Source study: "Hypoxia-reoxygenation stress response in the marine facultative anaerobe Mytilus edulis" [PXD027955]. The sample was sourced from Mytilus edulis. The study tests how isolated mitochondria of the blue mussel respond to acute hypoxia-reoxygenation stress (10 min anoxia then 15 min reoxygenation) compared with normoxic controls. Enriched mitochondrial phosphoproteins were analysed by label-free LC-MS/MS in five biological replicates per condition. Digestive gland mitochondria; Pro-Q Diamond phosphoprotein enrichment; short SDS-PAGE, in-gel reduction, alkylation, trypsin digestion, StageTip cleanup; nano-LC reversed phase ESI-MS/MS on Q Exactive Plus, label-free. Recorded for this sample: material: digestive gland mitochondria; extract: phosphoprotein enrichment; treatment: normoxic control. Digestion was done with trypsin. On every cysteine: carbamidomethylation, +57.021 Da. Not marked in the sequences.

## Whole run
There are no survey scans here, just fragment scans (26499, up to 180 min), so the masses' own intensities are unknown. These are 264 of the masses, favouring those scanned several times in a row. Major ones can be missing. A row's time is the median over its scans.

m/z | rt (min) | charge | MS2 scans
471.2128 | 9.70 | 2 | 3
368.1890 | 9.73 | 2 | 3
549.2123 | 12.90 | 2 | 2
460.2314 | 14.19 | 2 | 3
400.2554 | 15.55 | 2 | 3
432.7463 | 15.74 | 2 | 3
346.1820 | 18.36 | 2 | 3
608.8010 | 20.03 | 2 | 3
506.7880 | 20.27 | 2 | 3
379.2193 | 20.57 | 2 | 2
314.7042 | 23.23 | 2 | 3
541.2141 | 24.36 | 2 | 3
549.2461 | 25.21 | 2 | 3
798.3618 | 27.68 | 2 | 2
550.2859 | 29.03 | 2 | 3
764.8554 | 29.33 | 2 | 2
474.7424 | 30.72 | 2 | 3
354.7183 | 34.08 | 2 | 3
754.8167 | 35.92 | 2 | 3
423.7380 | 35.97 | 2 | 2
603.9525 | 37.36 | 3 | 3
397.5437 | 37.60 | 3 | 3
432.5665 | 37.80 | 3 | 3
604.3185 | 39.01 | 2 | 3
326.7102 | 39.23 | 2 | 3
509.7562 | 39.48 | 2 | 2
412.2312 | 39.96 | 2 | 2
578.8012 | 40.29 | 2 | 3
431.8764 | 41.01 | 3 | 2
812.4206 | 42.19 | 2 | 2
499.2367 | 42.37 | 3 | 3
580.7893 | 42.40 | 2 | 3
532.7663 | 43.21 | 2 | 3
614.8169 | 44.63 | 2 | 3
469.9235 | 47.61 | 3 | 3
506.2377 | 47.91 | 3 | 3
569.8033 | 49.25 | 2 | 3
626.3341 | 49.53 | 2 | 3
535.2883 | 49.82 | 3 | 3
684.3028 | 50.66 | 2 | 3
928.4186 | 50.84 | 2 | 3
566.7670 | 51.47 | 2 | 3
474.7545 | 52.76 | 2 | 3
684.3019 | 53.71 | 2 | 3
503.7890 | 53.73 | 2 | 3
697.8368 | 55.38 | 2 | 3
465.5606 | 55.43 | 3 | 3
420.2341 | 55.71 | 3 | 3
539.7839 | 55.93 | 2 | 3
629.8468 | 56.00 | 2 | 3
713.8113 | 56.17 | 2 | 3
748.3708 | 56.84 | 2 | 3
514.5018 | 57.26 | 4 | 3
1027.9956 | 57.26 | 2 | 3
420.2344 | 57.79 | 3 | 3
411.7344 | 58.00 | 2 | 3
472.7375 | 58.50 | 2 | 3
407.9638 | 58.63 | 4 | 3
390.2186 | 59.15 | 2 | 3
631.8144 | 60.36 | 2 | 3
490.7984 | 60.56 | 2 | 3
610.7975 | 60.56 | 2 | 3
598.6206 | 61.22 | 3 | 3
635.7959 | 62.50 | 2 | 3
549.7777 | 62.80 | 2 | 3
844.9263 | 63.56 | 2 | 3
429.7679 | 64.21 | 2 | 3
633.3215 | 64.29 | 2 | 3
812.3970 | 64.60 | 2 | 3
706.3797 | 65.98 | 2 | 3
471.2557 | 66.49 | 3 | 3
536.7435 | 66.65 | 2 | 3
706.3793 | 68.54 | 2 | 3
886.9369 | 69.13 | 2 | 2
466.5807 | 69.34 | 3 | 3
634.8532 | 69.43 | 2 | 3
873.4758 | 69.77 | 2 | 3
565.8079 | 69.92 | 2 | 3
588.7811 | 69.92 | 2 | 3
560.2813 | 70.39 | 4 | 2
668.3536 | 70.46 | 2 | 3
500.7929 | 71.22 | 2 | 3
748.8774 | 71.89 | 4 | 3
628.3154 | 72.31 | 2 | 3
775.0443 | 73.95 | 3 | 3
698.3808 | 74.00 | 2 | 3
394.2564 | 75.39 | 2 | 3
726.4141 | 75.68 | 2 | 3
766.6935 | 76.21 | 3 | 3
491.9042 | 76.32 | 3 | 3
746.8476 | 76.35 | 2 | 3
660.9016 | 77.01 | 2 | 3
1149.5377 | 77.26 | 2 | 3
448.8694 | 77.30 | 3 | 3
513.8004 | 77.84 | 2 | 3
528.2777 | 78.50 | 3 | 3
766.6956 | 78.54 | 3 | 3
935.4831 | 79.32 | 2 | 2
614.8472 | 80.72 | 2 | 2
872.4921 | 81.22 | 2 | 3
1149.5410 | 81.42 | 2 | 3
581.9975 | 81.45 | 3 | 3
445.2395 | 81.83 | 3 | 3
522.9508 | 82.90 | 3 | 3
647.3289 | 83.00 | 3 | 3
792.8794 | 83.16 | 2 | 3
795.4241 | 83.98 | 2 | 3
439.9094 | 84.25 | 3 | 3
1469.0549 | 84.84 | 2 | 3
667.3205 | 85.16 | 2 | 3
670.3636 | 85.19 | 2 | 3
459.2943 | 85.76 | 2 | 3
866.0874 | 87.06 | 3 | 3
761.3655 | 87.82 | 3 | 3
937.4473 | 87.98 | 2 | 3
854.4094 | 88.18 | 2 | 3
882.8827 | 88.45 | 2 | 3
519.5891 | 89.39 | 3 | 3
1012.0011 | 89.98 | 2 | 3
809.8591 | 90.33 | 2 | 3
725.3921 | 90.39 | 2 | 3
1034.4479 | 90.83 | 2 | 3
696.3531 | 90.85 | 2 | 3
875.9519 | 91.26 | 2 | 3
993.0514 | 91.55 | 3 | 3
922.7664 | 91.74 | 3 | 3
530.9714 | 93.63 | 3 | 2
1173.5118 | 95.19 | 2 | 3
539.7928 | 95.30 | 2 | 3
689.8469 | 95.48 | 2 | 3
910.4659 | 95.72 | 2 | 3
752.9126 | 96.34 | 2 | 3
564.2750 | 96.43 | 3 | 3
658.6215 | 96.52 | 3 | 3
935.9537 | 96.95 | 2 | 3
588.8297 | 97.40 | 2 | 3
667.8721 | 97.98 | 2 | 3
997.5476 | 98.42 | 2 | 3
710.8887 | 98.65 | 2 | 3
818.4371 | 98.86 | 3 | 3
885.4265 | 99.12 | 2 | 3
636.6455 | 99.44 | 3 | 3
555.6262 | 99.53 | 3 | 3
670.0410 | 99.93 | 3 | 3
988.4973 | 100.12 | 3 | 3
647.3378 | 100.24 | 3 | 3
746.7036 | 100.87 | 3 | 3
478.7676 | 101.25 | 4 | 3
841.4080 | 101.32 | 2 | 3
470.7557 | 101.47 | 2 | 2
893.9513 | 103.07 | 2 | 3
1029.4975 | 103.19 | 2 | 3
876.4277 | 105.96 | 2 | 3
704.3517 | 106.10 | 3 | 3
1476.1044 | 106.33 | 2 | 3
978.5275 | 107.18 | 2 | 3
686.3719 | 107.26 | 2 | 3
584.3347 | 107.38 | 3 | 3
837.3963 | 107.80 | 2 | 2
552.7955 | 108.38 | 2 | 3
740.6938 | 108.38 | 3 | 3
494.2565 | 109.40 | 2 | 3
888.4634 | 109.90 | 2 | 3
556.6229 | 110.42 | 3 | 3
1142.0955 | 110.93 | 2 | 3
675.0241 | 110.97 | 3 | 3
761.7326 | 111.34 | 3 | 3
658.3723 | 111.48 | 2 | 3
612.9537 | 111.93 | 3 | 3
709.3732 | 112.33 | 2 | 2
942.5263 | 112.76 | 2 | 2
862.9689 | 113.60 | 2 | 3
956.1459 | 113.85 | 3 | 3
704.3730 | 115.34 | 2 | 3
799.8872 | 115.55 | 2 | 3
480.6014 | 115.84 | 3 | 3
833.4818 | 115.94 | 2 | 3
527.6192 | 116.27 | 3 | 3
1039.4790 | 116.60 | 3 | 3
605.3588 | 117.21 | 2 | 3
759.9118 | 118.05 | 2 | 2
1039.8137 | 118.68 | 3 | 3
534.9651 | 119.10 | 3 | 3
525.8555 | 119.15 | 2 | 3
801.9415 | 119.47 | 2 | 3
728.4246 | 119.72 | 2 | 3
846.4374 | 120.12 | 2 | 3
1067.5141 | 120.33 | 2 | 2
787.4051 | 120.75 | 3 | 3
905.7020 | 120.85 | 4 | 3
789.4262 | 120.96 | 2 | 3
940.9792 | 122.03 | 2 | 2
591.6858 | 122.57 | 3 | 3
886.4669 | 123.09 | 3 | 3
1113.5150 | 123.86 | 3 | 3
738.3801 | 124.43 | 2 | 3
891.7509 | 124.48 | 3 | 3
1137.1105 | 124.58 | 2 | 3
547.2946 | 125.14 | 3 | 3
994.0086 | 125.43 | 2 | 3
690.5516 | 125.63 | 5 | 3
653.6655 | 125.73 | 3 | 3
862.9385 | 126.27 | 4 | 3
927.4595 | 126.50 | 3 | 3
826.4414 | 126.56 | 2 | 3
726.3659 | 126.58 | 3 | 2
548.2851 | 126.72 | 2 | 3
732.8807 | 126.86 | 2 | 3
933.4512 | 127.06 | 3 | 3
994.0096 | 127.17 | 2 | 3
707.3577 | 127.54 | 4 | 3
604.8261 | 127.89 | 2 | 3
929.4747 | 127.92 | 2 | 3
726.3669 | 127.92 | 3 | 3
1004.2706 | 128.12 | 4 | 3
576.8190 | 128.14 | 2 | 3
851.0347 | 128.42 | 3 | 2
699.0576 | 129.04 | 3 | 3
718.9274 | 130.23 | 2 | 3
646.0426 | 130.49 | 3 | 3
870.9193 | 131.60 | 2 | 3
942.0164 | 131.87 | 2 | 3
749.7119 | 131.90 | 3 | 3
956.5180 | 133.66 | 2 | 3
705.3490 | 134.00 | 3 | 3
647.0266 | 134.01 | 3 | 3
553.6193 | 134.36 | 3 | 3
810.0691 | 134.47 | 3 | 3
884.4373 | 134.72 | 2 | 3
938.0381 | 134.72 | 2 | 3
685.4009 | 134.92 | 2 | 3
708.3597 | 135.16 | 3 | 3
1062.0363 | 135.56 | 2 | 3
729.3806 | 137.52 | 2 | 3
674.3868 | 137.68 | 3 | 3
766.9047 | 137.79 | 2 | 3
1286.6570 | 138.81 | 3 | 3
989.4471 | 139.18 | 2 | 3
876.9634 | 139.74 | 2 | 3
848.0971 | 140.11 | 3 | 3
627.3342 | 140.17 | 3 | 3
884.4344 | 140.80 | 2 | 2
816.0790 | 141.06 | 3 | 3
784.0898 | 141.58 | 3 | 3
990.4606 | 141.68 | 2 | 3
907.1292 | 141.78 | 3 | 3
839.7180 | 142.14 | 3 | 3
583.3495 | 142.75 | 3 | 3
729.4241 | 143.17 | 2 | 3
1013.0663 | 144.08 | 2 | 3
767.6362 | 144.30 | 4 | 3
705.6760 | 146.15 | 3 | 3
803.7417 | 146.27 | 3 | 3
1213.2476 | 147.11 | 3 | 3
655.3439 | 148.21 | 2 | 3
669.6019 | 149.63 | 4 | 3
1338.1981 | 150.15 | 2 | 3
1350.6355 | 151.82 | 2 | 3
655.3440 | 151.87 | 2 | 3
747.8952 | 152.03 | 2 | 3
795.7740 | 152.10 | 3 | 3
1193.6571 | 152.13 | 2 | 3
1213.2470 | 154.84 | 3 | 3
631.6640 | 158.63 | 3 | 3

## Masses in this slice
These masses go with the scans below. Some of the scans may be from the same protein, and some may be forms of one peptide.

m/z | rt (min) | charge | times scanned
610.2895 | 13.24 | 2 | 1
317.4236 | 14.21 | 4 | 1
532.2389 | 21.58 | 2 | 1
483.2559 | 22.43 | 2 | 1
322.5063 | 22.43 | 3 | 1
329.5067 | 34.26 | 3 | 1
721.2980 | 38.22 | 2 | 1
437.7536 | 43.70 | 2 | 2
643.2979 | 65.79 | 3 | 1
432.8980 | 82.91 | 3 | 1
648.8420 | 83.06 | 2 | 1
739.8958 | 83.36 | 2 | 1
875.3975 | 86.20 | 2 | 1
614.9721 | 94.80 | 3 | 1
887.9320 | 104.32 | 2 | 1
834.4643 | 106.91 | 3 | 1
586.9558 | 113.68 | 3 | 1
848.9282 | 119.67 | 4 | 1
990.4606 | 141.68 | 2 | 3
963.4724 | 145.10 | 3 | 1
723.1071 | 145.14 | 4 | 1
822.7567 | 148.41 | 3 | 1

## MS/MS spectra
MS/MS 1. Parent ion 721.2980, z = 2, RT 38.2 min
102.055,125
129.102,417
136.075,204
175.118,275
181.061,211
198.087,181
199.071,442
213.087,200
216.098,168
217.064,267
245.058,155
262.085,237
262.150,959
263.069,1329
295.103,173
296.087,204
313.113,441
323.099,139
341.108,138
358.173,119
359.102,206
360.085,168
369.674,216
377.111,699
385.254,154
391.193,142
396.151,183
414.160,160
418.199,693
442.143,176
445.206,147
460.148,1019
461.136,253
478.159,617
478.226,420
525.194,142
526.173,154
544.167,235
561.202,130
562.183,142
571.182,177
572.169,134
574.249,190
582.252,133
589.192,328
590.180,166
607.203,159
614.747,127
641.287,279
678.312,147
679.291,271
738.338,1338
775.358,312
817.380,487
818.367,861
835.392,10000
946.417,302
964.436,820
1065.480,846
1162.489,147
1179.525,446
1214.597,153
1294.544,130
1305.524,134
Annotated peaks:
| m/z | ion |
|---|---|
| 102.06 | imm(E) |
| 136.08 | imm(Y) |
| 175.12 | y1 |
| 198.09 | int(NT-H2O) |
| 199.07 | b2-CH4SO |
| 216.10 | int(NT) |
| 245.06 | b2-H2O |
| 262.15 | y2 |
| 263.07 | b2 |
| 313.11 | b3-CH4SO |
| 358.17 | int(PPY) |
| 359.10 | b3-H2O |
| 360.09 | b3-NH3 |
| 369.67 | y6++ |
| 377.11 | b3 |
| 391.19 | y3 |
| 414.16 | b4-CH4SO |
| 418.20 | y7++ |
| 445.21 | int(PPYS) |
| 460.15 | b4-H2O |
| 461.14 | b4-NH3 |
| 478.16 | b4 |
| 478.23 | y4 |
| 574.25 | int(PPYSE) |
| 589.19 | b5-H2O |
| 590.18 | b5-NH3 |
| 607.20 | b5 |
| 641.29 | y5 |
| 738.34 | y6 |
| 817.38 | y7-H2O |
| 818.37 | y7-NH3 |
| 835.39 | y7 |
| 946.42 | y8-H2O |
| 964.44 | y8 |
| 1065.48 | y9 |
| 1162.49 | y10-NH3 |
| 1179.53 | y10 |
| 1294.54 | y11 |
Sequences that fit: {"M[+15.9949]DNTEPPYSESR": "very strong, 99%"}

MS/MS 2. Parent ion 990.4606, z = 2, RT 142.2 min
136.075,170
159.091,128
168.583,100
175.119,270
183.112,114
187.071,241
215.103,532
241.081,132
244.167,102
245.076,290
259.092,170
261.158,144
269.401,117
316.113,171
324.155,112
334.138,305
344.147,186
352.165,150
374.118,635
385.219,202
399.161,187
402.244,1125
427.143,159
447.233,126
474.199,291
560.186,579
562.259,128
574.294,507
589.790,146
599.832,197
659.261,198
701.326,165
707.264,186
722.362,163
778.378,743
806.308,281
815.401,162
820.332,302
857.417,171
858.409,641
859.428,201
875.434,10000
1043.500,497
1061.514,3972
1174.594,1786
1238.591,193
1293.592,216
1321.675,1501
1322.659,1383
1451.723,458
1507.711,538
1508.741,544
Annotated peaks:
| m/z | ion |
|---|---|
| 159.09 | imm(W) |
| 175.12 | y1 |
| 187.07 | int(EG) |
| 215.10 | b2 |
| 241.08 | int(EE-H2O) |
| 245.08 | int(DE) |
| 259.09 | int(EE) |
| 261.16 | int(FL) |
| 316.11 | int(EEG) |
| 334.14 | int(GEF) |
| 344.15 | b3 |
| 374.12 | int(DEE) |
| 385.22 | y3-NH3 |
| 402.24 | y3 |
| 474.20 | int(PGFGD) |
| 574.29 | y5 |
| 659.26 | b6 |
| 778.38 | y7 |
| 806.31 | b7 |
| 857.42 | y8-H2O |
| 858.41 | y8-NH3 |
| 875.43 | y8 |
| 1043.50 | y9-H2O |
| 1061.51 | y9 |
| 1174.59 | y10 |
| 1321.68 | y11 |
| 1507.71 | y13 |
Sequences that fit: {"VDEEGEFLWPGFGDNIR": "very strong, 99%"}

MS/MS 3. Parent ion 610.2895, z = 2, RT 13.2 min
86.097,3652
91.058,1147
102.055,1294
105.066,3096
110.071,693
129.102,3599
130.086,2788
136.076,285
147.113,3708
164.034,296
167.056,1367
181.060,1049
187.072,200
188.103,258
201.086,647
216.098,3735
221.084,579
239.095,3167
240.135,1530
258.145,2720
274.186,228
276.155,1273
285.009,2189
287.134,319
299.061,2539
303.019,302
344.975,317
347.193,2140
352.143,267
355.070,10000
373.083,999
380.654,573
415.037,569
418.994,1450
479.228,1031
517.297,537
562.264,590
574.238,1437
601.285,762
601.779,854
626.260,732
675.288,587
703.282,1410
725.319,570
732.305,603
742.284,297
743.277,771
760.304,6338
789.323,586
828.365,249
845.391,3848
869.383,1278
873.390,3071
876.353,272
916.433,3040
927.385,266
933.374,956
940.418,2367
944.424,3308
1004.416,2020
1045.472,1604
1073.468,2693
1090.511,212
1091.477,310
Annotated peaks:
| m/z | ion |
|---|---|
| 86.10 | imm(L/I) |
| 102.06 | imm(E) |
| 129.10 | y1-H2O |
| 130.09 | y1-NH3 |
| 147.11 | y1 |
| 258.15 | y2-H2O |
| 276.16 | y2 |
| 347.19 | y3 |
| 352.14 | b6++ |
| 380.65 | b7++ |
| 517.30 | y5 |
| 574.24 | b5 |
| 601.29 | precursor-H2O++ |
| 601.78 | precursor-NH3++ |
| 675.29 | a6 |
| 703.28 | b6 |
| 732.31 | a7 |
| 743.28 | b7-NH3 |
| 760.30 | b7 |
| 845.39 | a8 |
| 873.39 | b8 |
| 916.43 | a9 |
| 944.42 | b9 |
| 1045.47 | a10 |
| 1073.47 | b10 |
Sequences that fit: {"RCAGEEGIAEK": "very strong, 99%"}

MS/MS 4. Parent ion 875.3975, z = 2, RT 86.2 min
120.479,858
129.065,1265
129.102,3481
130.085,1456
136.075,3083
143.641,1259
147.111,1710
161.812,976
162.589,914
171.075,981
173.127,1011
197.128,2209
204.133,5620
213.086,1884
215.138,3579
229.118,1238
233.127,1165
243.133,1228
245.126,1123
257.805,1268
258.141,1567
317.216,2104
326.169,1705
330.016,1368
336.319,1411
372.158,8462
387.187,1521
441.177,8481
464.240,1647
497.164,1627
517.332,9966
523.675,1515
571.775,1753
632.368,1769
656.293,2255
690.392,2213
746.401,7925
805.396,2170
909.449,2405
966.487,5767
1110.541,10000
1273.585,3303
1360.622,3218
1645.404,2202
Annotated peaks:
| m/z | ion |
|---|---|
| 129.10 | y1-H2O |
| 130.09 | y1-NH3 |
| 136.08 | imm(Y) |
| 147.11 | y1 |
| 204.13 | y2 |
| 215.14 | a2 |
| 243.13 | b2 |
| 317.22 | y3 |
| 326.17 | b3-CH4SO |
| 372.16 | b3-H2O |
| 517.33 | y5 |
| 632.37 | y6 |
| 746.40 | y8 |
| 966.49 | y10 |
| 1110.54 | y12 |
| 1273.59 | y13 |
| 1360.62 | y14 |
Sequences that fit: {"EIM[+15.9949]SYGSGYGGN[+0.9840]SLLGK": "very strong, 98%"}

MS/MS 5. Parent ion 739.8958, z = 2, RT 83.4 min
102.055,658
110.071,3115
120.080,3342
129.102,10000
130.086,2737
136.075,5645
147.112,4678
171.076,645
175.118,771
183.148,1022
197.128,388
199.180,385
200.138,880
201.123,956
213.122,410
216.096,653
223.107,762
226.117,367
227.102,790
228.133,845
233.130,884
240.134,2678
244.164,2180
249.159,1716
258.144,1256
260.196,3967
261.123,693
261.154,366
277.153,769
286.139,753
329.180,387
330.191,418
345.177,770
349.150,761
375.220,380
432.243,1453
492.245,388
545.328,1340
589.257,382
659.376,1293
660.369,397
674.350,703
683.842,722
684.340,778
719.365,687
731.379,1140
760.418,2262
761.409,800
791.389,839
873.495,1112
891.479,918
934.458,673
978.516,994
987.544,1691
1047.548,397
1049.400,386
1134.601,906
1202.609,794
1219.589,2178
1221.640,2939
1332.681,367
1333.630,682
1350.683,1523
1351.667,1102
Annotated peaks:
| m/z | ion |
|---|---|
| 102.06 | imm(E) |
| 120.08 | imm(F) |
| 129.10 | y1-H2O |
| 130.09 | y1-NH3 |
| 147.11 | y1 |
| 200.14 | int(NL-CO) |
| 216.10 | int(TN) |
| 228.13 | int(NL) |
| 240.13 | b2-H2O |
| 258.14 | b2 |
| 260.20 | y2 |
| 286.14 | int(LGD) |
| 329.18 | int(NLT) |
| 330.19 | y6++ |
| 345.18 | b3 |
| 349.15 | int(SFN) |
| 375.22 | y3 |
| 432.24 | y4 |
| 492.25 | b4 |
| 545.33 | y5 |
| 589.26 | b5-NH3 |
| 659.38 | y6 |
| 719.37 | b6 |
| 731.38 | precursor-NH3++ |
| 760.42 | y7 |
| 873.50 | y8 |
| 934.46 | b8 |
| 987.54 | y9 |
| 1047.55 | b9 |
| 1134.60 | y10 |
| 1219.59 | b11 |
| 1221.64 | y11 |
| 1332.68 | b12 |
| 1350.68 | y12 |
Sequences that fit: {"KESFNLTNLGDLK": "very strong, 99%"}

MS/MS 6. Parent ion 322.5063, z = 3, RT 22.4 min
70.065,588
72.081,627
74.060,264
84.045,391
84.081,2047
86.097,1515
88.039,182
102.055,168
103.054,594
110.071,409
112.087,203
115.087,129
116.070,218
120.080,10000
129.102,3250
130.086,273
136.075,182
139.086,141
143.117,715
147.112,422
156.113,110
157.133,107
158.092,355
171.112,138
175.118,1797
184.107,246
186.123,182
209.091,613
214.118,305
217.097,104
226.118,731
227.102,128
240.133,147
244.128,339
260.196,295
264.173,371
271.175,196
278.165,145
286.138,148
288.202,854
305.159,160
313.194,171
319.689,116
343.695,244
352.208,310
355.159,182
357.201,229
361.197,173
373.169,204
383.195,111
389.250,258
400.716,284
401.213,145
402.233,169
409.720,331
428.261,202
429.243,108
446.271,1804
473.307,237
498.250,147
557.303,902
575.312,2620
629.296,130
Annotated peaks:
| m/z | ion |
|---|---|
| 74.06 | imm(T) |
| 84.05 | imm(E-H2O) |
| 84.08 | imm(K-NH3) |
| 86.10 | imm(L/I) |
| 88.04 | imm(D) |
| 102.06 | imm(E) |
| 112.09 | imm(R-NH3) |
| 120.08 | imm(F) |
| 158.09 | y1-NH3 |
| 175.12 | y1 |
| 186.12 | y3-H2O++ |
| 244.13 | int(DK) |
| 271.18 | y2-NH3 |
| 288.20 | y2 |
| 343.70 | y6-NH3++ |
| 352.21 | y6++ |
| 355.16 | int(DKE-H2O) |
| 373.17 | int(DKE) |
| 389.25 | y3 |
| 400.72 | y7-H2O++ |
| 409.72 | y7++ |
| 428.26 | y4-H2O |
| 429.24 | y4-NH3 |
| 446.27 | y4 |
| 557.30 | y5-H2O |
| 575.31 | y5 |
Sequences that fit: {"FDKEGTLR": "very strong, 99%"}

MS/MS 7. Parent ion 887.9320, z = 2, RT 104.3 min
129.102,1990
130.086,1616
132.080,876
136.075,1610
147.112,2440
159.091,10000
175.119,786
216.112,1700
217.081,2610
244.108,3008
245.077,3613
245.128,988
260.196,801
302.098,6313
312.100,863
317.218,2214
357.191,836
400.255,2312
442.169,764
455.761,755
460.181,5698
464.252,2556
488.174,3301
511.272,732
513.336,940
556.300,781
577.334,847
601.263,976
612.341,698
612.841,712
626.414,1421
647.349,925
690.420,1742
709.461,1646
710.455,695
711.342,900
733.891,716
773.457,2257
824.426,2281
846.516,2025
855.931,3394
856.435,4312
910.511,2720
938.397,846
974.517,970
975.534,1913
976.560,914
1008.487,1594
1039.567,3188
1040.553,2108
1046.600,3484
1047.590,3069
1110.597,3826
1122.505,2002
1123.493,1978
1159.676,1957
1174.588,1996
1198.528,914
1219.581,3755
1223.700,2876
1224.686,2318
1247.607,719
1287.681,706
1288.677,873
Annotated peaks:
| m/z | ion |
|---|---|
| 129.10 | y1-H2O |
| 130.09 | y1-NH3 |
| 147.11 | y1 |
| 159.09 | imm(W) |
| 217.08 | a2 |
| 245.08 | b2 |
| 260.20 | y2 |
| 302.10 | b3 |
| 317.22 | y3 |
| 357.19 | int(GWL) |
| 400.26 | y4-CH4SO |
| 460.18 | a4 |
| 464.25 | y4 |
| 488.17 | b4 |
| 513.34 | y5-CH4SO |
| 577.33 | y5 |
| 601.26 | b5 |
| 690.42 | y6 |
| 773.46 | y7-CH4SO |
| 855.93 | precursor-CH4SO++ |
| 856.44 | precursor-CH4SO++ 13C |
| 910.51 | y8-CH4SO |
| 938.40 | b8 |
| 974.52 | y8 |
| 1110.60 | y10-CH4SO |
| 1174.59 | y10 |
| 1198.53 | b10 |
| 1247.61 | b11-CH4SO |
| 1287.68 | y11 |
| 1288.68 | y11 13C |
Sequences that fit: {"DEGWLAEHM[+15.9949]LIM[+15.9949]GLK": "very strong, 99%"}

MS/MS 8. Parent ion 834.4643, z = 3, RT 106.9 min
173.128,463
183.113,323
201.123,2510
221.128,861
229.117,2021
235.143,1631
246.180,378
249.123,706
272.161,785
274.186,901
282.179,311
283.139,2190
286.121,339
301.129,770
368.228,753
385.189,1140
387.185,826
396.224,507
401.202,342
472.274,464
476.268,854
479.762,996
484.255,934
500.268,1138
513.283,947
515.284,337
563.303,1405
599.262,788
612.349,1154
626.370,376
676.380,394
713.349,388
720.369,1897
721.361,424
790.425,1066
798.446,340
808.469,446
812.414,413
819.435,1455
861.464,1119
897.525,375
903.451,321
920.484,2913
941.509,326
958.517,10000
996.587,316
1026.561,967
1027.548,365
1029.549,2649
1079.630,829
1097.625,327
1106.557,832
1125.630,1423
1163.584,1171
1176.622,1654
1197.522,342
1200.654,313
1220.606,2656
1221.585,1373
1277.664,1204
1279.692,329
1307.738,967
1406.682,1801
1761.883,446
Annotated peaks:
| m/z | ion |
|---|---|
| 201.12 | a2 |
| 221.13 | int(TF-CO) |
| 229.12 | b2 |
| 246.18 | y2 |
| 249.12 | int(TF) |
| 272.16 | int(TGI) |
| 283.14 | int(PAN) |
| 286.12 | int(PGM) |
| 385.19 | int(PGMV) |
| 387.19 | b4 |
| 396.22 | int(PANI) |
| 401.20 | int(ETGI) |
| 472.27 | a5 |
| 476.27 | y4 |
| 479.76 | y9++ |
| 484.26 | int(PGMVV) |
| 500.27 | b5 |
| 515.28 | y10++ |
| 563.30 | y5 |
| 676.38 | y6 |
| 790.43 | y7 |
| 861.46 | y8 |
| 958.52 | y9 |
| 1026.56 | b10 |
| 1029.55 | y10 |
| 1125.63 | b11 |
| 1176.62 | y11 |
| 1277.66 | y12 |
| 1307.74 | b13-H2O |
Sequences that fit: {"VETGIIKPGMVVTFAPANISTEVK": "very strong, 99%"}

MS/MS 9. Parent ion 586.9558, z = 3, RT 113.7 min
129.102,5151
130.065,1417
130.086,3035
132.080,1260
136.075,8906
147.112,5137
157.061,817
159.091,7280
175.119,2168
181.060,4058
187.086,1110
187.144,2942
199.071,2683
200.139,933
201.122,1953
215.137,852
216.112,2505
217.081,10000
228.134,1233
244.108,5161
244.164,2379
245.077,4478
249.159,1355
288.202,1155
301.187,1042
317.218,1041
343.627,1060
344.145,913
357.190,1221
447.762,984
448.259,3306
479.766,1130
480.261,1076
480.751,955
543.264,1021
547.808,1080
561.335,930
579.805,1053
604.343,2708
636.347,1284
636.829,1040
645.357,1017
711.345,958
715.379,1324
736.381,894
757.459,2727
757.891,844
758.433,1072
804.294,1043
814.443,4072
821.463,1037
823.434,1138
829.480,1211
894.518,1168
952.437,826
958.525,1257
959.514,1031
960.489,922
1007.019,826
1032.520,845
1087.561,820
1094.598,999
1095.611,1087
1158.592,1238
Against scan 7, this peptide measures about 16.00 Da lighter. Shared peaks include scan 7's b2, y1 and y3. Shifted by that mass: that scan's y4 to 448.26, y5 to 561.34, y8 to 958.53, y10 to 1158.59.
Annotated peaks:
| m/z | ion |
|---|---|
| 129.10 | y1-H2O |
| 130.09 | y1-NH3 |
| 147.11 | y1 |
| 159.09 | imm(W) |
| 217.08 | a2 |
| 245.08 | b2 |
| 317.22 | y3 |
| 357.19 | int(GWL) |
| 447.76 | y8-CH4SO++ |
| 448.26 | y4 |
| 479.77 | y8++ |
| 547.81 | y10-CH4SO++ |
| 561.34 | y5 |
| 579.81 | y10++ |
| 604.34 | y11-CH4SO++ |
| 636.35 | y11++ |
| 757.46 | y7-CH4SO |
| 757.89 | y13++ |
| 821.46 | y7 |
| 894.52 | y8-CH4SO |
| 958.53 | y8 |
| 1087.56 | y9 |
| 1094.60 | y10-CH4SO |
| 1095.61 | y10-CH4SO 13C |
| 1158.59 | y10 |
Sequences that fit: {"DEGWLAEHM[+15.9949]LIMGLK": "very strong, 99%"}

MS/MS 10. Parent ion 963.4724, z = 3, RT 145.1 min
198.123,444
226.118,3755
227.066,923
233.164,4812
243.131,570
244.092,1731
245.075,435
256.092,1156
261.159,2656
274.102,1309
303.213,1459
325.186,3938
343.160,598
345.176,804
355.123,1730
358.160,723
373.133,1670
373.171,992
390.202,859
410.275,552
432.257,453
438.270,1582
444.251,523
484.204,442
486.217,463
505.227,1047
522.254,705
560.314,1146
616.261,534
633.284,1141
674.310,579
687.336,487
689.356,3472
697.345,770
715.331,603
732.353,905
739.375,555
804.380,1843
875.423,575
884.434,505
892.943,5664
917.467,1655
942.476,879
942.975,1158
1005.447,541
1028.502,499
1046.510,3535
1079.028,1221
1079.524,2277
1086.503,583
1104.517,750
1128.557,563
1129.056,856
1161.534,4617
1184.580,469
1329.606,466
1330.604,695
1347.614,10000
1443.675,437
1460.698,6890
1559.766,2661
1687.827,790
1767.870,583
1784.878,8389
Annotated peaks:
| m/z | ion |
|---|---|
| 198.12 | int(PQ-CO) |
| 226.12 | int(PQ) |
| 227.07 | int(ED-H2O) |
| 233.16 | a2 |
| 243.13 | int(LE) |
| 244.09 | int(DQ) |
| 245.08 | int(ED) |
| 256.09 | int(GTD-H2O) |
| 261.16 | b2 |
| 274.10 | int(GTD) |
| 303.21 | y2 |
| 325.19 | int(VPQ) |
| 343.16 | int(DQV) |
| 355.12 | int(EDQ-H2O) |
| 358.16 | int(LED) |
| 373.13 | int(EDQ) |
| 373.17 | int(VGTD) |
| 390.20 | b3 |
| 432.26 | y3 |
| 438.27 | int(PQVI) |
| 486.22 | int(LEDQ) |
| 505.23 | b4 |
| 560.31 | y4 |
| 616.26 | b5-NH3 |
| 633.28 | b5 |
| 674.31 | y10++ |
| 689.36 | y5 |
| 715.33 | b6-NH3 |
| 732.35 | b6 |
| 739.38 | int(PQVIWD) |
| 804.38 | y6 |
| 884.43 | y14-NH3++ |
| 892.94 | y14++ |
| 917.47 | y7 |
| 942.48 | y15++ |
| 942.98 | y15++ 13C |
| 1005.45 | b9 |
| 1028.50 | y8-H2O |
| 1046.51 | y8 |
| 1079.03 | y18++ |
| 1079.52 | y18++ 13C |
| 1086.50 | b10-H2O |
| 1104.52 | b10 |
| 1128.56 | y19++ |
| 1129.06 | y19++ 13C |
| 1161.53 | y9 |
| 1347.61 | y10 |
| 1443.68 | y11-NH3 |
| 1460.70 | y11 |
| 1559.77 | y12 |
| 1687.83 | y13 |
| 1784.88 | y14 |
Sequences that fit: {"FLEDQVGTDVPQVIWDELDEQEKR": "very strong, 99%"}

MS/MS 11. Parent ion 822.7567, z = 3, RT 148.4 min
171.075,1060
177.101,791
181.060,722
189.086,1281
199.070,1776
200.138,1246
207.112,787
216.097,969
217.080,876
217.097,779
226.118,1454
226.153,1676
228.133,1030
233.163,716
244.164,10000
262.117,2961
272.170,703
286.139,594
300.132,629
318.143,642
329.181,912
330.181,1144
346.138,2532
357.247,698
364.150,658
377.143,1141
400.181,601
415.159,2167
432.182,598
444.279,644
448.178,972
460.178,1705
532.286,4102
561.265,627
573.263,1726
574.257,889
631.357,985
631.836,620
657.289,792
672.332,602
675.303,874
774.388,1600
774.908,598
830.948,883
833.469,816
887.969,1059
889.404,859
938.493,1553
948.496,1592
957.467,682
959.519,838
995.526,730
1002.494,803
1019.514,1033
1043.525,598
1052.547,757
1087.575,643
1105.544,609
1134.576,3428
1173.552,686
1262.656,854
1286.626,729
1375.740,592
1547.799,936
Annotated peaks:
| m/z | ion |
|---|---|
| 189.09 | a2 |
| 199.07 | b2-H2O |
| 200.14 | int(NL-CO) |
| 216.10 | int(TN) |
| 217.08 | b2 |
| 226.15 | y2-H2O |
| 228.13 | int(NL) |
| 244.16 | y2 |
| 262.12 | int(FN) |
| 286.14 | int(LGD) |
| 329.18 | int(NLT) |
| 346.14 | b3-H2O |
| 357.25 | y3 |
| 364.15 | b3 |
| 400.18 | int(NLGD) |
| 444.28 | y4 |
| 460.18 | b4-H2O |
| 573.26 | b5-H2O |
| 574.26 | b5-NH3 |
| 631.84 | y10++ |
| 675.30 | b6-NH3 |
| 830.95 | y14++ |
| 833.47 | y7 |
| 887.97 | y15++ |
| 938.49 | y16++ |
| 948.50 | y8 |
| 1043.53 | y18-NH3++ |
| 1134.58 | y9 |
| 1262.66 | y10 |
| 1375.74 | y11 |
| 1547.80 | y13 |
Sequences that fit: {"ESFNLTNLGDLKWDELFSIPK": "very strong, 99%"}

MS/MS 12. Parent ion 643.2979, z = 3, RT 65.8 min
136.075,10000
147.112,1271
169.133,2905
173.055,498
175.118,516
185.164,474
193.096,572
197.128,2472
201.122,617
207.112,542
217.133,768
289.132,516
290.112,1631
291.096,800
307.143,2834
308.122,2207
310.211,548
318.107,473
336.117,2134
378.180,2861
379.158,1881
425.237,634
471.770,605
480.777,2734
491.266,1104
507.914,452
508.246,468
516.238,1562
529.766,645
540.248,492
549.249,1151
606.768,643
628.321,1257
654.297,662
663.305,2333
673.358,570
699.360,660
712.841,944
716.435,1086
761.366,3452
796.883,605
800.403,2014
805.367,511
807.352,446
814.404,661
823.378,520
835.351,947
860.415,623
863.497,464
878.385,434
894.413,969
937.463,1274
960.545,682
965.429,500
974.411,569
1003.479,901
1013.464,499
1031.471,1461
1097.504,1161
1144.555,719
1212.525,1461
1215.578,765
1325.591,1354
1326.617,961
Annotated peaks:
| m/z | ion |
|---|---|
| 136.08 | imm(Y) |
| 147.11 | y1 |
| 169.13 | int(PV-CO) |
| 173.06 | b2 |
| 197.13 | int(PV) |
| 289.13 | y2-H2O |
| 290.11 | y2-NH3 |
| 307.14 | y2 |
| 308.12 | a3 |
| 310.21 | int(PVL) |
| 318.11 | b3-H2O |
| 336.12 | b3 |
| 378.18 | y3 |
| 425.24 | int(PVLD) |
| 491.27 | y4 |
| 540.25 | y9-H2O++ |
| 549.25 | y9++ |
| 606.77 | y10++ |
| 628.32 | y5 |
| 654.30 | y11-H2O++ |
| 663.31 | y11++ |
| 699.36 | y6 |
| 712.84 | y12++ |
| 761.37 | y13++ |
| 796.88 | y14++ |
| 800.40 | y7 |
| 937.46 | y8 |
| 1097.50 | y9 |
| 1212.53 | y10 |
| 1325.59 | y11 |
Sequences that fit: {"N[+0.9840]GYAPVLDCHTAHIACK": "very strong, 98%"}

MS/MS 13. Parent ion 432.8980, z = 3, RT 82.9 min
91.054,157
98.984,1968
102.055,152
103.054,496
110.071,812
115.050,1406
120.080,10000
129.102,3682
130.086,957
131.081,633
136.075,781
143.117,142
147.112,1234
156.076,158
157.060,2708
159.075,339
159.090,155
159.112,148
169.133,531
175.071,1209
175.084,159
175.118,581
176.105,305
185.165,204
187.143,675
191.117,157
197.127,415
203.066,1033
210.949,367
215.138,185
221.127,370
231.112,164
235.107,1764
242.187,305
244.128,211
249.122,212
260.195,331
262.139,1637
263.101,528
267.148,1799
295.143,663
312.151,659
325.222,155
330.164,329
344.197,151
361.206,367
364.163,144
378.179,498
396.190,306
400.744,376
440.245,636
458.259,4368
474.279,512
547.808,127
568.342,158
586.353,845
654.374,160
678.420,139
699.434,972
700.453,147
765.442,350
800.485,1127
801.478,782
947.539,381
Annotated peaks:
| m/z | ion |
|---|---|
| 120.08 | imm(F) |
| 129.10 | y1-H2O |
| 130.09 | y1-NH3 |
| 147.11 | y1 |
| 169.13 | int(PV-CO) |
| 175.07 | a2 |
| 187.14 | int(TL-CO) |
| 197.13 | int(PV) |
| 203.07 | b2 |
| 215.14 | int(TL) |
| 221.13 | int(FT-CO) |
| 231.11 | int(FT-H2O) |
| 235.11 | int(DF-CO) |
| 242.19 | int(LK) |
| 244.13 | y2-H2O |
| 249.12 | int(FT) |
| 262.14 | y2 |
| 263.10 | int(DF) |
| 267.15 | int(FF-CO) |
| 295.14 | int(FF) |
| 312.15 | int(PVD) |
| 325.22 | int(KPV) |
| 361.21 | y3 |
| 378.18 | int(FFT-H2O) |
| 396.19 | int(FFT) |
| 400.74 | y7++ |
| 440.25 | y4-H2O |
| 458.26 | y4 |
| 474.28 | y8++ |
| 547.81 | y9++ |
| 568.34 | y5-H2O |
| 586.35 | y5 |
| 699.43 | y6 |
| 800.49 | y7 |
| 947.54 | y8 |
Sequences that fit: {"SDFFTLKPVDK": "very strong, 99%"}

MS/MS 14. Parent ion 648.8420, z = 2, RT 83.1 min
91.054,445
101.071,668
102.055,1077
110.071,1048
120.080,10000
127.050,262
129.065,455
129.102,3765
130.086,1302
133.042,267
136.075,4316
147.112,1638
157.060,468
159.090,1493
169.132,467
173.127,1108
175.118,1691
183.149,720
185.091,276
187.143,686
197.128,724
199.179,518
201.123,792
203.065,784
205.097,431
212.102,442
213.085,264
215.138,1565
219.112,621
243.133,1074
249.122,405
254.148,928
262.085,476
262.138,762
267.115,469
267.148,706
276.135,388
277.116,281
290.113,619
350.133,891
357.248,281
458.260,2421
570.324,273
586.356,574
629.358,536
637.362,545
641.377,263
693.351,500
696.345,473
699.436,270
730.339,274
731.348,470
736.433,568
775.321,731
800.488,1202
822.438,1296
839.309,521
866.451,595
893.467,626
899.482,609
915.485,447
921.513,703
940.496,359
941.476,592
The same neutral mass as scan 13, at another charge and at about the same time. Recurring here: scan 13's b2, y1, y2, y4, y5, y6 and y7.
Annotated peaks:
| m/z | ion |
|---|---|
| 120.08 | imm(F) |
| 129.10 | y1-H2O |
| 130.09 | y1-NH3 |
| 147.11 | y1 |
| 203.07 | b2 |
| 262.14 | y2 |
| 350.13 | b3 |
| 458.26 | y4 |
| 586.36 | y5 |
| 699.44 | y6 |
| 800.49 | y7 |
Sequences that fit: {"SDFFTLKPVDK": "very strong, 99%"}

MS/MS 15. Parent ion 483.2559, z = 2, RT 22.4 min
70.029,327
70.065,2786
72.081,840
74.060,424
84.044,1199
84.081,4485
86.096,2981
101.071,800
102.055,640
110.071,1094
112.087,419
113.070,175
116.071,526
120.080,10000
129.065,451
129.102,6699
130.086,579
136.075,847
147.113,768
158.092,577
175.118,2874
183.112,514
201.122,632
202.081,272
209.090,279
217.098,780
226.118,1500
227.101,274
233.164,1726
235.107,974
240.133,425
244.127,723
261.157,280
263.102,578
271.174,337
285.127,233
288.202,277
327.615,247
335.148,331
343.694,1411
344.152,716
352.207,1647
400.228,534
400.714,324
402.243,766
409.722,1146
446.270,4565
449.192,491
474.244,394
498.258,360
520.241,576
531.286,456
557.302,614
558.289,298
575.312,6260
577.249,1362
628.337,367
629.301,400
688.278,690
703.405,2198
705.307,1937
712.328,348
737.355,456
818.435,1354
Same neutral mass as scan 6, at another charge and at about the same time. Shared peaks include that scan's y1, y2, y4, y5, y6++ and y7++.
Annotated peaks:
| m/z | ion |
|---|---|
| 74.06 | imm(T) |
| 84.04 | imm(E-H2O) |
| 84.08 | imm(K-NH3) |
| 86.10 | imm(L/I) |
| 102.06 | imm(E) |
| 112.09 | imm(R-NH3) |
| 120.08 | imm(F) |
| 158.09 | y1-NH3 |
| 175.12 | y1 |
| 235.11 | a2 |
| 244.13 | int(DK) |
| 263.10 | b2 |
| 271.17 | y2-NH3 |
| 288.20 | y2 |
| 343.69 | y6-NH3++ |
| 352.21 | y6++ |
| 400.71 | y7-H2O++ |
| 409.72 | y7++ |
| 446.27 | y4 |
| 474.24 | precursor-H2O++ |
| 520.24 | b4 |
| 557.30 | y5-H2O |
| 558.29 | y5-NH3 |
| 575.31 | y5 |
| 703.41 | y6 |
| 818.44 | y7 |
Sequences that fit: {"FDKEGTLR": "very strong, 99%"}

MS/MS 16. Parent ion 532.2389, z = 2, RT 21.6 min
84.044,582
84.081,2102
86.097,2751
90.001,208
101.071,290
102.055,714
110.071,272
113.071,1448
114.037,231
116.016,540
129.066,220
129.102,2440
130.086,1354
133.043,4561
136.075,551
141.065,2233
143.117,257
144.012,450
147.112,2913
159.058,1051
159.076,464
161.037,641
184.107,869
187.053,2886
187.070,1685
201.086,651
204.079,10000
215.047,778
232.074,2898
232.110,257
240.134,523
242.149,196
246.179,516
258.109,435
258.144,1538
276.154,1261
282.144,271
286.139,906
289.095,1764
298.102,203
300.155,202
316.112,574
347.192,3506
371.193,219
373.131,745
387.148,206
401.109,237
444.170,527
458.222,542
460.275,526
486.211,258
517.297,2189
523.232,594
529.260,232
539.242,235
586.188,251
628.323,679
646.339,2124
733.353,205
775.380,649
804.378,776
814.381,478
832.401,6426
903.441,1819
Relative to scan 3, this peptide measures about 156.10 Da lighter. The peaks in common include scan 3's y1, y2, y3 and y5.
Annotated peaks:
| m/z | ion |
|---|---|
| 84.04 | imm(E-H2O) |
| 84.08 | imm(K-NH3) |
| 86.10 | imm(L/I) |
| 101.07 | int(AG-CO) |
| 102.06 | imm(E) |
| 129.07 | int(AG) |
| 129.10 | y1-H2O |
| 130.09 | y1-NH3 |
| 133.04 | a1 |
| 147.11 | y1 |
| 159.08 | int(GE-CO) |
| 187.07 | int(GE) |
| 201.09 | int(AE) |
| 204.08 | a2 |
| 232.07 | b2 |
| 242.15 | int(GIA) |
| 258.11 | int(AGE) |
| 258.14 | y2-H2O |
| 276.15 | y2 |
| 282.14 | int(EGI-H2O) |
| 289.10 | b3 |
| 298.10 | int(GEE-H2O) |
| 300.16 | int(EGI) |
| 316.11 | int(GEE) |
| 347.19 | y3 |
| 371.19 | int(EGIA) |
| 373.13 | int(GEEG) |
| 387.15 | int(AGEE) |
| 460.28 | y4 |
| 517.30 | y5 |
| 523.23 | precursor-H2O++ |
| 586.19 | b6-H2O |
| 628.32 | y6-H2O |
| 646.34 | y6 |
| 775.38 | y7 |
| 832.40 | y8 |
| 903.44 | y9 |
Sequences that fit: {"CAGEEGIAEK": "very strong, 99%"}

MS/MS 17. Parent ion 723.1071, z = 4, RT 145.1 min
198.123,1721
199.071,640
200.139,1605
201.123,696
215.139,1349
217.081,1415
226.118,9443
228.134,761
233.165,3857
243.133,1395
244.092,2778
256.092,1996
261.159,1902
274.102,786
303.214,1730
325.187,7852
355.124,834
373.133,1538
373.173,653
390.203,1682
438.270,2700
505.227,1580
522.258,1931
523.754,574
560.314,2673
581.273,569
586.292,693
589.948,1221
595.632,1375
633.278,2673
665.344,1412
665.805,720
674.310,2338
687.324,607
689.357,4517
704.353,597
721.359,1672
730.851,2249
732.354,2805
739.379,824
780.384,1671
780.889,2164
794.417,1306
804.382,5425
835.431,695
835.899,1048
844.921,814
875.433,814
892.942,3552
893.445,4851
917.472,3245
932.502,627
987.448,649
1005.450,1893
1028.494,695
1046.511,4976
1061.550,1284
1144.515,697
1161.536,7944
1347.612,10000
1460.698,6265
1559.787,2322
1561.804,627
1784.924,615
Annotated peaks:
| m/z | ion |
|---|---|
| 198.12 | int(PQ-CO) |
| 199.07 | int(TD-H2O) |
| 200.14 | int(QV-CO) |
| 215.14 | int(LE-CO) |
| 217.08 | int(TD) |
| 226.12 | int(PQ) |
| 228.13 | int(QV) |
| 233.17 | a2 |
| 243.13 | int(LE) |
| 244.09 | int(DQ) |
| 256.09 | int(GTD-H2O) |
| 261.16 | b2 |
| 274.10 | int(GTD) |
| 303.21 | y2 |
| 325.19 | int(VPQ) |
| 355.12 | int(EDQ-H2O) |
| 373.13 | int(EDQ) |
| 373.17 | int(VGTD) |
| 390.20 | b3 |
| 438.27 | int(PQVI) |
| 505.23 | b4 |
| 523.75 | y8++ |
| 560.31 | y4 |
| 581.27 | y9++ |
| 595.63 | y14+++ |
| 665.81 | y10-NH3++ |
| 674.31 | y10++ |
| 689.36 | y5 |
| 730.85 | y11++ |
| 732.35 | b6 |
| 739.38 | int(PQVIWD) |
| 780.38 | y12++ |
| 780.89 | y12++ 13C |
| 804.38 | y6 |
| 835.90 | y13-NH3++ |
| 892.94 | y14++ |
| 893.45 | y14++ 13C |
| 917.47 | y7 |
| 987.45 | b9-H2O |
| 1005.45 | b9 |
| 1028.49 | y8-H2O |
| 1046.51 | y8 |
| 1144.52 | y9-NH3 |
| 1161.54 | y9 |
| 1347.61 | y10 |
| 1460.70 | y11 |
Sequences that fit: {"FLEDQVGTDVPQVIWDELDEQEKR isolated at M+1": "very strong, 99%"}

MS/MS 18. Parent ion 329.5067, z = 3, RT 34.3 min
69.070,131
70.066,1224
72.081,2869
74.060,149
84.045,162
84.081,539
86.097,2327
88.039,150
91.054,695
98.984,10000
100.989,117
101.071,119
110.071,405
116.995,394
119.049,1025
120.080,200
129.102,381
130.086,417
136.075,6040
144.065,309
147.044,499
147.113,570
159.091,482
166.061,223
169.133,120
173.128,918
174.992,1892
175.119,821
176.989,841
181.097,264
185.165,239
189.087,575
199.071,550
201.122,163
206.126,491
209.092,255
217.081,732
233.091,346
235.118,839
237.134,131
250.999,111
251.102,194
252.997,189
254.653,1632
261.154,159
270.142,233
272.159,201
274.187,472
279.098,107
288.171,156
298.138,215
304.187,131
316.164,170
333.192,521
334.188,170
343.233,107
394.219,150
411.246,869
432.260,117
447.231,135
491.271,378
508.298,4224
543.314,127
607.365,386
Annotated peaks:
| m/z | ion |
|---|---|
| 70.07 | imm(P) |
| 72.08 | imm(V) |
| 74.06 | imm(T) |
| 88.04 | imm(D) |
| 110.07 | imm(H) |
| 136.08 | imm(Y) |
| 173.13 | int(TV-CO) |
| 175.12 | y1 |
| 189.09 | int(DT-CO) |
| 199.07 | int(DT-H2O) |
| 201.12 | int(TV) |
| 206.13 | y3++ |
| 217.08 | int(DT) |
| 235.12 | int(PH) |
| 237.13 | int(HV) |
| 251.10 | a2 |
| 254.65 | y4++ |
| 274.19 | y2 |
| 279.10 | b2 |
| 304.19 | y5++ |
| 334.19 | int(VPH) |
| 394.22 | y3-NH3 |
| 411.25 | y3 |
| 491.27 | y4-NH3 |
| 508.30 | y4 |
| 607.37 | y5 |
Sequences that fit: {"YDTVPHVR": "very strong, 99%"}

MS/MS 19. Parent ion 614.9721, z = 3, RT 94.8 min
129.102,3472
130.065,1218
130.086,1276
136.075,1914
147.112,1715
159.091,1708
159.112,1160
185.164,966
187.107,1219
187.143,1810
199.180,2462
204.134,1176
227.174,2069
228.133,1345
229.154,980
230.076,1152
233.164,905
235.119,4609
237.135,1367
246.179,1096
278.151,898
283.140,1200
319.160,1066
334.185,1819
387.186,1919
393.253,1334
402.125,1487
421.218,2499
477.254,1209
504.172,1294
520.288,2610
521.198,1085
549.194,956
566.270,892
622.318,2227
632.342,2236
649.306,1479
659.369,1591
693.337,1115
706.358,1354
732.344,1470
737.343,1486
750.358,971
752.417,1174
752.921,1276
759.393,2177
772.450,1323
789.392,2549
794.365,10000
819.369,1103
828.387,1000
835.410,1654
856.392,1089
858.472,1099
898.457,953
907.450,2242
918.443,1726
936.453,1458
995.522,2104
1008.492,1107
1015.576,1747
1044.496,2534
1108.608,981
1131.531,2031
Annotated peaks:
| m/z | ion |
|---|---|
| 129.10 | y1-H2O |
| 130.09 | y1-NH3 |
| 147.11 | y1 |
| 159.09 | imm(W) |
| 159.11 | a2 |
| 187.11 | b2 |
| 229.15 | y2-NH3 |
| 246.18 | y2 |
| 334.19 | int(PHV) |
| 387.19 | int(TLGD) |
| 402.13 | int(GDND) |
| 421.22 | b4 |
| 520.29 | b5 |
| 622.32 | y5 |
| 649.31 | int(PHVWE) |
| 706.36 | b6 |
| 737.34 | y6 |
| 750.36 | int(PHVWET) |
| 794.37 | y7 |
| 835.41 | b7 |
| 907.45 | y8 |
| 918.44 | b8-H2O |
| 936.45 | b8 |
| 1008.49 | y9 |
Sequences that fit: {"VSPHVWETLGDNDFVK": "very strong, 99%"}

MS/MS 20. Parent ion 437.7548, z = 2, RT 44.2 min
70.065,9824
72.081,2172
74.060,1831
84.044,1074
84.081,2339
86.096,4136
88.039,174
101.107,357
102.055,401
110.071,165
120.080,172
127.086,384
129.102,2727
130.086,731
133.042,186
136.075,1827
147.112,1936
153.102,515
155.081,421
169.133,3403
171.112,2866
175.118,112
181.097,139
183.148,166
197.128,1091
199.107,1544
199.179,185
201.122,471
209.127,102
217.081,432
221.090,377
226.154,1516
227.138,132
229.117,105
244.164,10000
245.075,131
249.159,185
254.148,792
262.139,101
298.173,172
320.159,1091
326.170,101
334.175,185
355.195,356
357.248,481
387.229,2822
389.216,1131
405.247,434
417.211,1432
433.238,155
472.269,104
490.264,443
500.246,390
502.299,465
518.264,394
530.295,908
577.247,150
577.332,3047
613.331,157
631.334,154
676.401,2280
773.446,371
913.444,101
Annotated peaks:
| m/z | ion |
|---|---|
| 70.07 | imm(P) |
| 72.08 | imm(V) |
| 74.06 | a1 |
| 84.08 | imm(K-NH3) |
| 86.10 | imm(L/I) |
| 101.11 | imm(K) |
| 129.10 | y1-H2O |
| 130.09 | y1-NH3 |
| 136.08 | imm(Y) |
| 147.11 | y1 |
| 169.13 | int(PV-CO) |
| 171.11 | a2 |
| 181.10 | b2-H2O |
| 197.13 | int(PV) |
| 199.11 | b2 |
| 221.09 | int(GY) |
| 226.15 | y2-H2O |
| 227.14 | y2-NH3 |
| 244.16 | y2 |
| 254.15 | int(PVG) |
| 298.17 | b3 |
| 320.16 | int(VGY) |
| 334.18 | int(GYI) |
| 355.20 | b4 |
| 357.25 | y3 |
| 387.23 | y7++ |
| 417.21 | int(PVGY) |
| 490.26 | a5 |
| 500.25 | b5-H2O |
| 502.30 | y4-H2O |
| 518.26 | b5 |
| 530.30 | int(PVGYI) |
| 577.33 | y5 |
| 613.33 | b6-H2O |
| 676.40 | y6 |
| 773.45 | y7 |
Sequences that fit: {"TPVGYIPK": "very strong, 99%"}

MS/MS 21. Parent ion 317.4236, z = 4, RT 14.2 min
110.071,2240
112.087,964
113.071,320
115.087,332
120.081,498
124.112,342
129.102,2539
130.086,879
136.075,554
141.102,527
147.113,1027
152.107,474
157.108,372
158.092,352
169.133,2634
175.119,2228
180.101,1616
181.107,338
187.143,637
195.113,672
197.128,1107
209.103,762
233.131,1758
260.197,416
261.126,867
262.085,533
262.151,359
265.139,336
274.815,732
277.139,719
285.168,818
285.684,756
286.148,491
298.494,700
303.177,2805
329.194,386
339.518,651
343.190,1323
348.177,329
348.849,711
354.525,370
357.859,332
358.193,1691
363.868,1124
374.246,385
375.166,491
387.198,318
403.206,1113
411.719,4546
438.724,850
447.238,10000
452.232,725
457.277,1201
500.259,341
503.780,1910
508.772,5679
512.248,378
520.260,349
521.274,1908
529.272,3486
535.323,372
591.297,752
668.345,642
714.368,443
Annotated peaks:
| m/z | ion |
|---|---|
| 110.07 | imm(H) |
| 112.09 | imm(R-NH3) |
| 157.11 | y1-H2O |
| 158.09 | y1-NH3 |
| 175.12 | y1 |
| 181.11 | int(AH-CO) |
| 197.13 | b2-CH4SO |
| 209.10 | int(AH) |
| 233.13 | a2 |
| 261.13 | b2 |
| 265.14 | y4++ |
| 274.82 | y6+++ |
| 285.17 | y2-H2O |
| 286.15 | y2-NH3 |
| 298.49 | y7+++ |
| 303.18 | y2 |
| 343.19 | y5++ |
| 403.21 | y6-NH3++ |
| 411.72 | y6++ |
| 438.72 | y7-NH3++ |
| 447.24 | y7++ |
| 503.78 | y8++ |
| 512.25 | y4-NH3 |
| 520.26 | int(HRPE) |
| 529.27 | y4 |
| 668.35 | y5-NH3 |
Sequences that fit: {"IM[+15.9949]IAHRPEQR": "very strong, 99%"}

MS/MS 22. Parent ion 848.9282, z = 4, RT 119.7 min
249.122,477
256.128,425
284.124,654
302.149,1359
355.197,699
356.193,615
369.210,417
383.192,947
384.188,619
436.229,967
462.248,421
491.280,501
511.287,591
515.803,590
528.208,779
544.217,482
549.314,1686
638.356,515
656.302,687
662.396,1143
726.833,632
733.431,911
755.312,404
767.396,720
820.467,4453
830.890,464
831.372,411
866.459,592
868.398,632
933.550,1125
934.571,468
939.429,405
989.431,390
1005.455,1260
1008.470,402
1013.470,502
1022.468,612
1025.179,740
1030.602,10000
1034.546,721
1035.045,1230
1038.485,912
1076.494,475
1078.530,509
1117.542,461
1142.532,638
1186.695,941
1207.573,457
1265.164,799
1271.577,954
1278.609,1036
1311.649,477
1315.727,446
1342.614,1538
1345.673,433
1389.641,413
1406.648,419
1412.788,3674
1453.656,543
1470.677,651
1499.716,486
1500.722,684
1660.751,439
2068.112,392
Annotated peaks:
| m/z | ion |
|---|---|
| 249.12 | b2 |
| 256.13 | int(PAS) |
| 284.12 | int(PEG) |
| 302.15 | b3-H2O |
| 355.20 | int(EKP) |
| 369.21 | int(PISA) |
| 383.19 | int(PEGV) |
| 384.19 | int(PASQ) |
| 436.23 | y4 |
| 462.25 | int(PNIH) |
| 515.80 | y10++ |
| 528.21 | int(PDWE) |
| 544.22 | int(PASQC) |
| 549.31 | y5 |
| 656.30 | int(PDWEK) |
| 662.40 | y6 |
| 733.43 | y7 |
| 820.47 | y8 |
| 933.55 | y9 |
| 1030.60 | y10 |
| 1034.55 | y19++ |
| 1035.05 | y19++ 13C |
| 1186.70 | y12 |
| 1265.16 | y23++ |
| 1315.73 | y13 |
| 1412.79 | y14 |
Sequences that fit: {"FTAPASQCPNIHPDWEKPEGVPISAIIFGGR isolated at M+1": "strong, 85%"}

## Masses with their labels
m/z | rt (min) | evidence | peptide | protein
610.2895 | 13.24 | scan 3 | RCAGEEGIAEK | phosphoenolpyruvate carboxykinase (GTP) (A0A8S3UYT5)
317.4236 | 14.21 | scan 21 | IM[+15.9949]IAHRPEQR | a variant or close relative of phosphoenolpyruvate carboxykinase (GTP) (A0A8S3UYT5)
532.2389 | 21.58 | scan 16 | CAGEEGIAEK | phosphoenolpyruvate carboxykinase (GTP) (A0A8S3UYT5)
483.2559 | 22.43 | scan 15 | FDKEGTLR | phosphoenolpyruvate carboxykinase (GTP) (A0A8S3UYT5)
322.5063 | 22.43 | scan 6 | FDKEGTLR | phosphoenolpyruvate carboxykinase (GTP) (A0A8S3UYT5)
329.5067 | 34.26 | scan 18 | YDTVPHVR | phosphoenolpyruvate carboxykinase (GTP) (A0A8S3UYT5)
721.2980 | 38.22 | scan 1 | M[+15.9949]DNTEPPYSESR | Elongation factor 1-alpha (A0A8S3UWW0)
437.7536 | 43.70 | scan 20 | TPVGYIPK | phosphoenolpyruvate carboxykinase (GTP) (A0A8S3UYT5)
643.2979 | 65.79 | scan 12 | N[+0.9840]GYAPVLDCHTAHIACK | Elongation factor 1-alpha (A0A8S3UWW0)
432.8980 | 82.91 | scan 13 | SDFFTLKPVDK | SHSP domain-containing protein (A0A8S3RLT0)
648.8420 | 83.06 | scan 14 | SDFFTLKPVDK | SHSP domain-containing protein (A0A8S3RLT0)
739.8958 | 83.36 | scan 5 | KESFNLTNLGDLK | phosphoenolpyruvate carboxykinase (GTP) (A0A8S3UYT5)
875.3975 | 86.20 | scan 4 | EIM[+15.9949]SYGSGYGGN[+0.9840]SLLGK | phosphoenolpyruvate carboxykinase (GTP) (A0A8S3UYT5)
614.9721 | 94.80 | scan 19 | VSPHVWETLGDNDFVK | a variant or close relative of phosphoenolpyruvate carboxykinase (GTP) (A0A8S3UYT5)
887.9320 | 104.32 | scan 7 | DEGWLAEHM[+15.9949]LIM[+15.9949]GLK | phosphoenolpyruvate carboxykinase (GTP) (A0A8S3UYT5)
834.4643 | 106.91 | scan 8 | VETGIIKPGMVVTFAPANISTEVK | Elongation factor 1-alpha (A0A8S3UWW0)
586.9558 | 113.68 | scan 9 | DEGWLAEHM[+15.9949]LIMGLK | phosphoenolpyruvate carboxykinase (GTP) (A0A8S3UYT5)
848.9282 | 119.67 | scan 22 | FTAPASQCPNIHPDWEKPEGVPISAIIFGGR isolated at M+1 | phosphoenolpyruvate carboxykinase (GTP) (A0A8S3UYT5)
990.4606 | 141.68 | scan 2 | VDEEGEFLWPGFGDNIR | phosphoenolpyruvate carboxykinase (GTP) (A0A8S3UYT5)
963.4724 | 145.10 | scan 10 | FLEDQVGTDVPQVIWDELDEQEKR | phosphoenolpyruvate carboxykinase (GTP) (A0A8S3UYT5)
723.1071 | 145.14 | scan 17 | FLEDQVGTDVPQVIWDELDEQEKR isolated at M+1 | phosphoenolpyruvate carboxykinase (GTP) (A0A8S3UYT5)
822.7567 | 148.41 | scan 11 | ESFNLTNLGDLKWDELFSIPK | phosphoenolpyruvate carboxykinase (GTP) (A0A8S3UYT5)

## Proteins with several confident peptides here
- Scans 1, 8 and 12: 3 peptides of Elongation factor 1-alpha (MEDL_59082, A0A8S3UWW0). These scans cover residues 155-166, 267-290 and 355-371 of its 462 residues.
- Scans 2, 3, 4, 5, 6, 7, 9, 10, 11, 15, 16, 17, 18, 19, 20, 21 and 22: 14 peptides of phosphoenolpyruvate carboxykinase (GTP) (MEDL_62370, A0A8S3UYT5) or of its close relatives.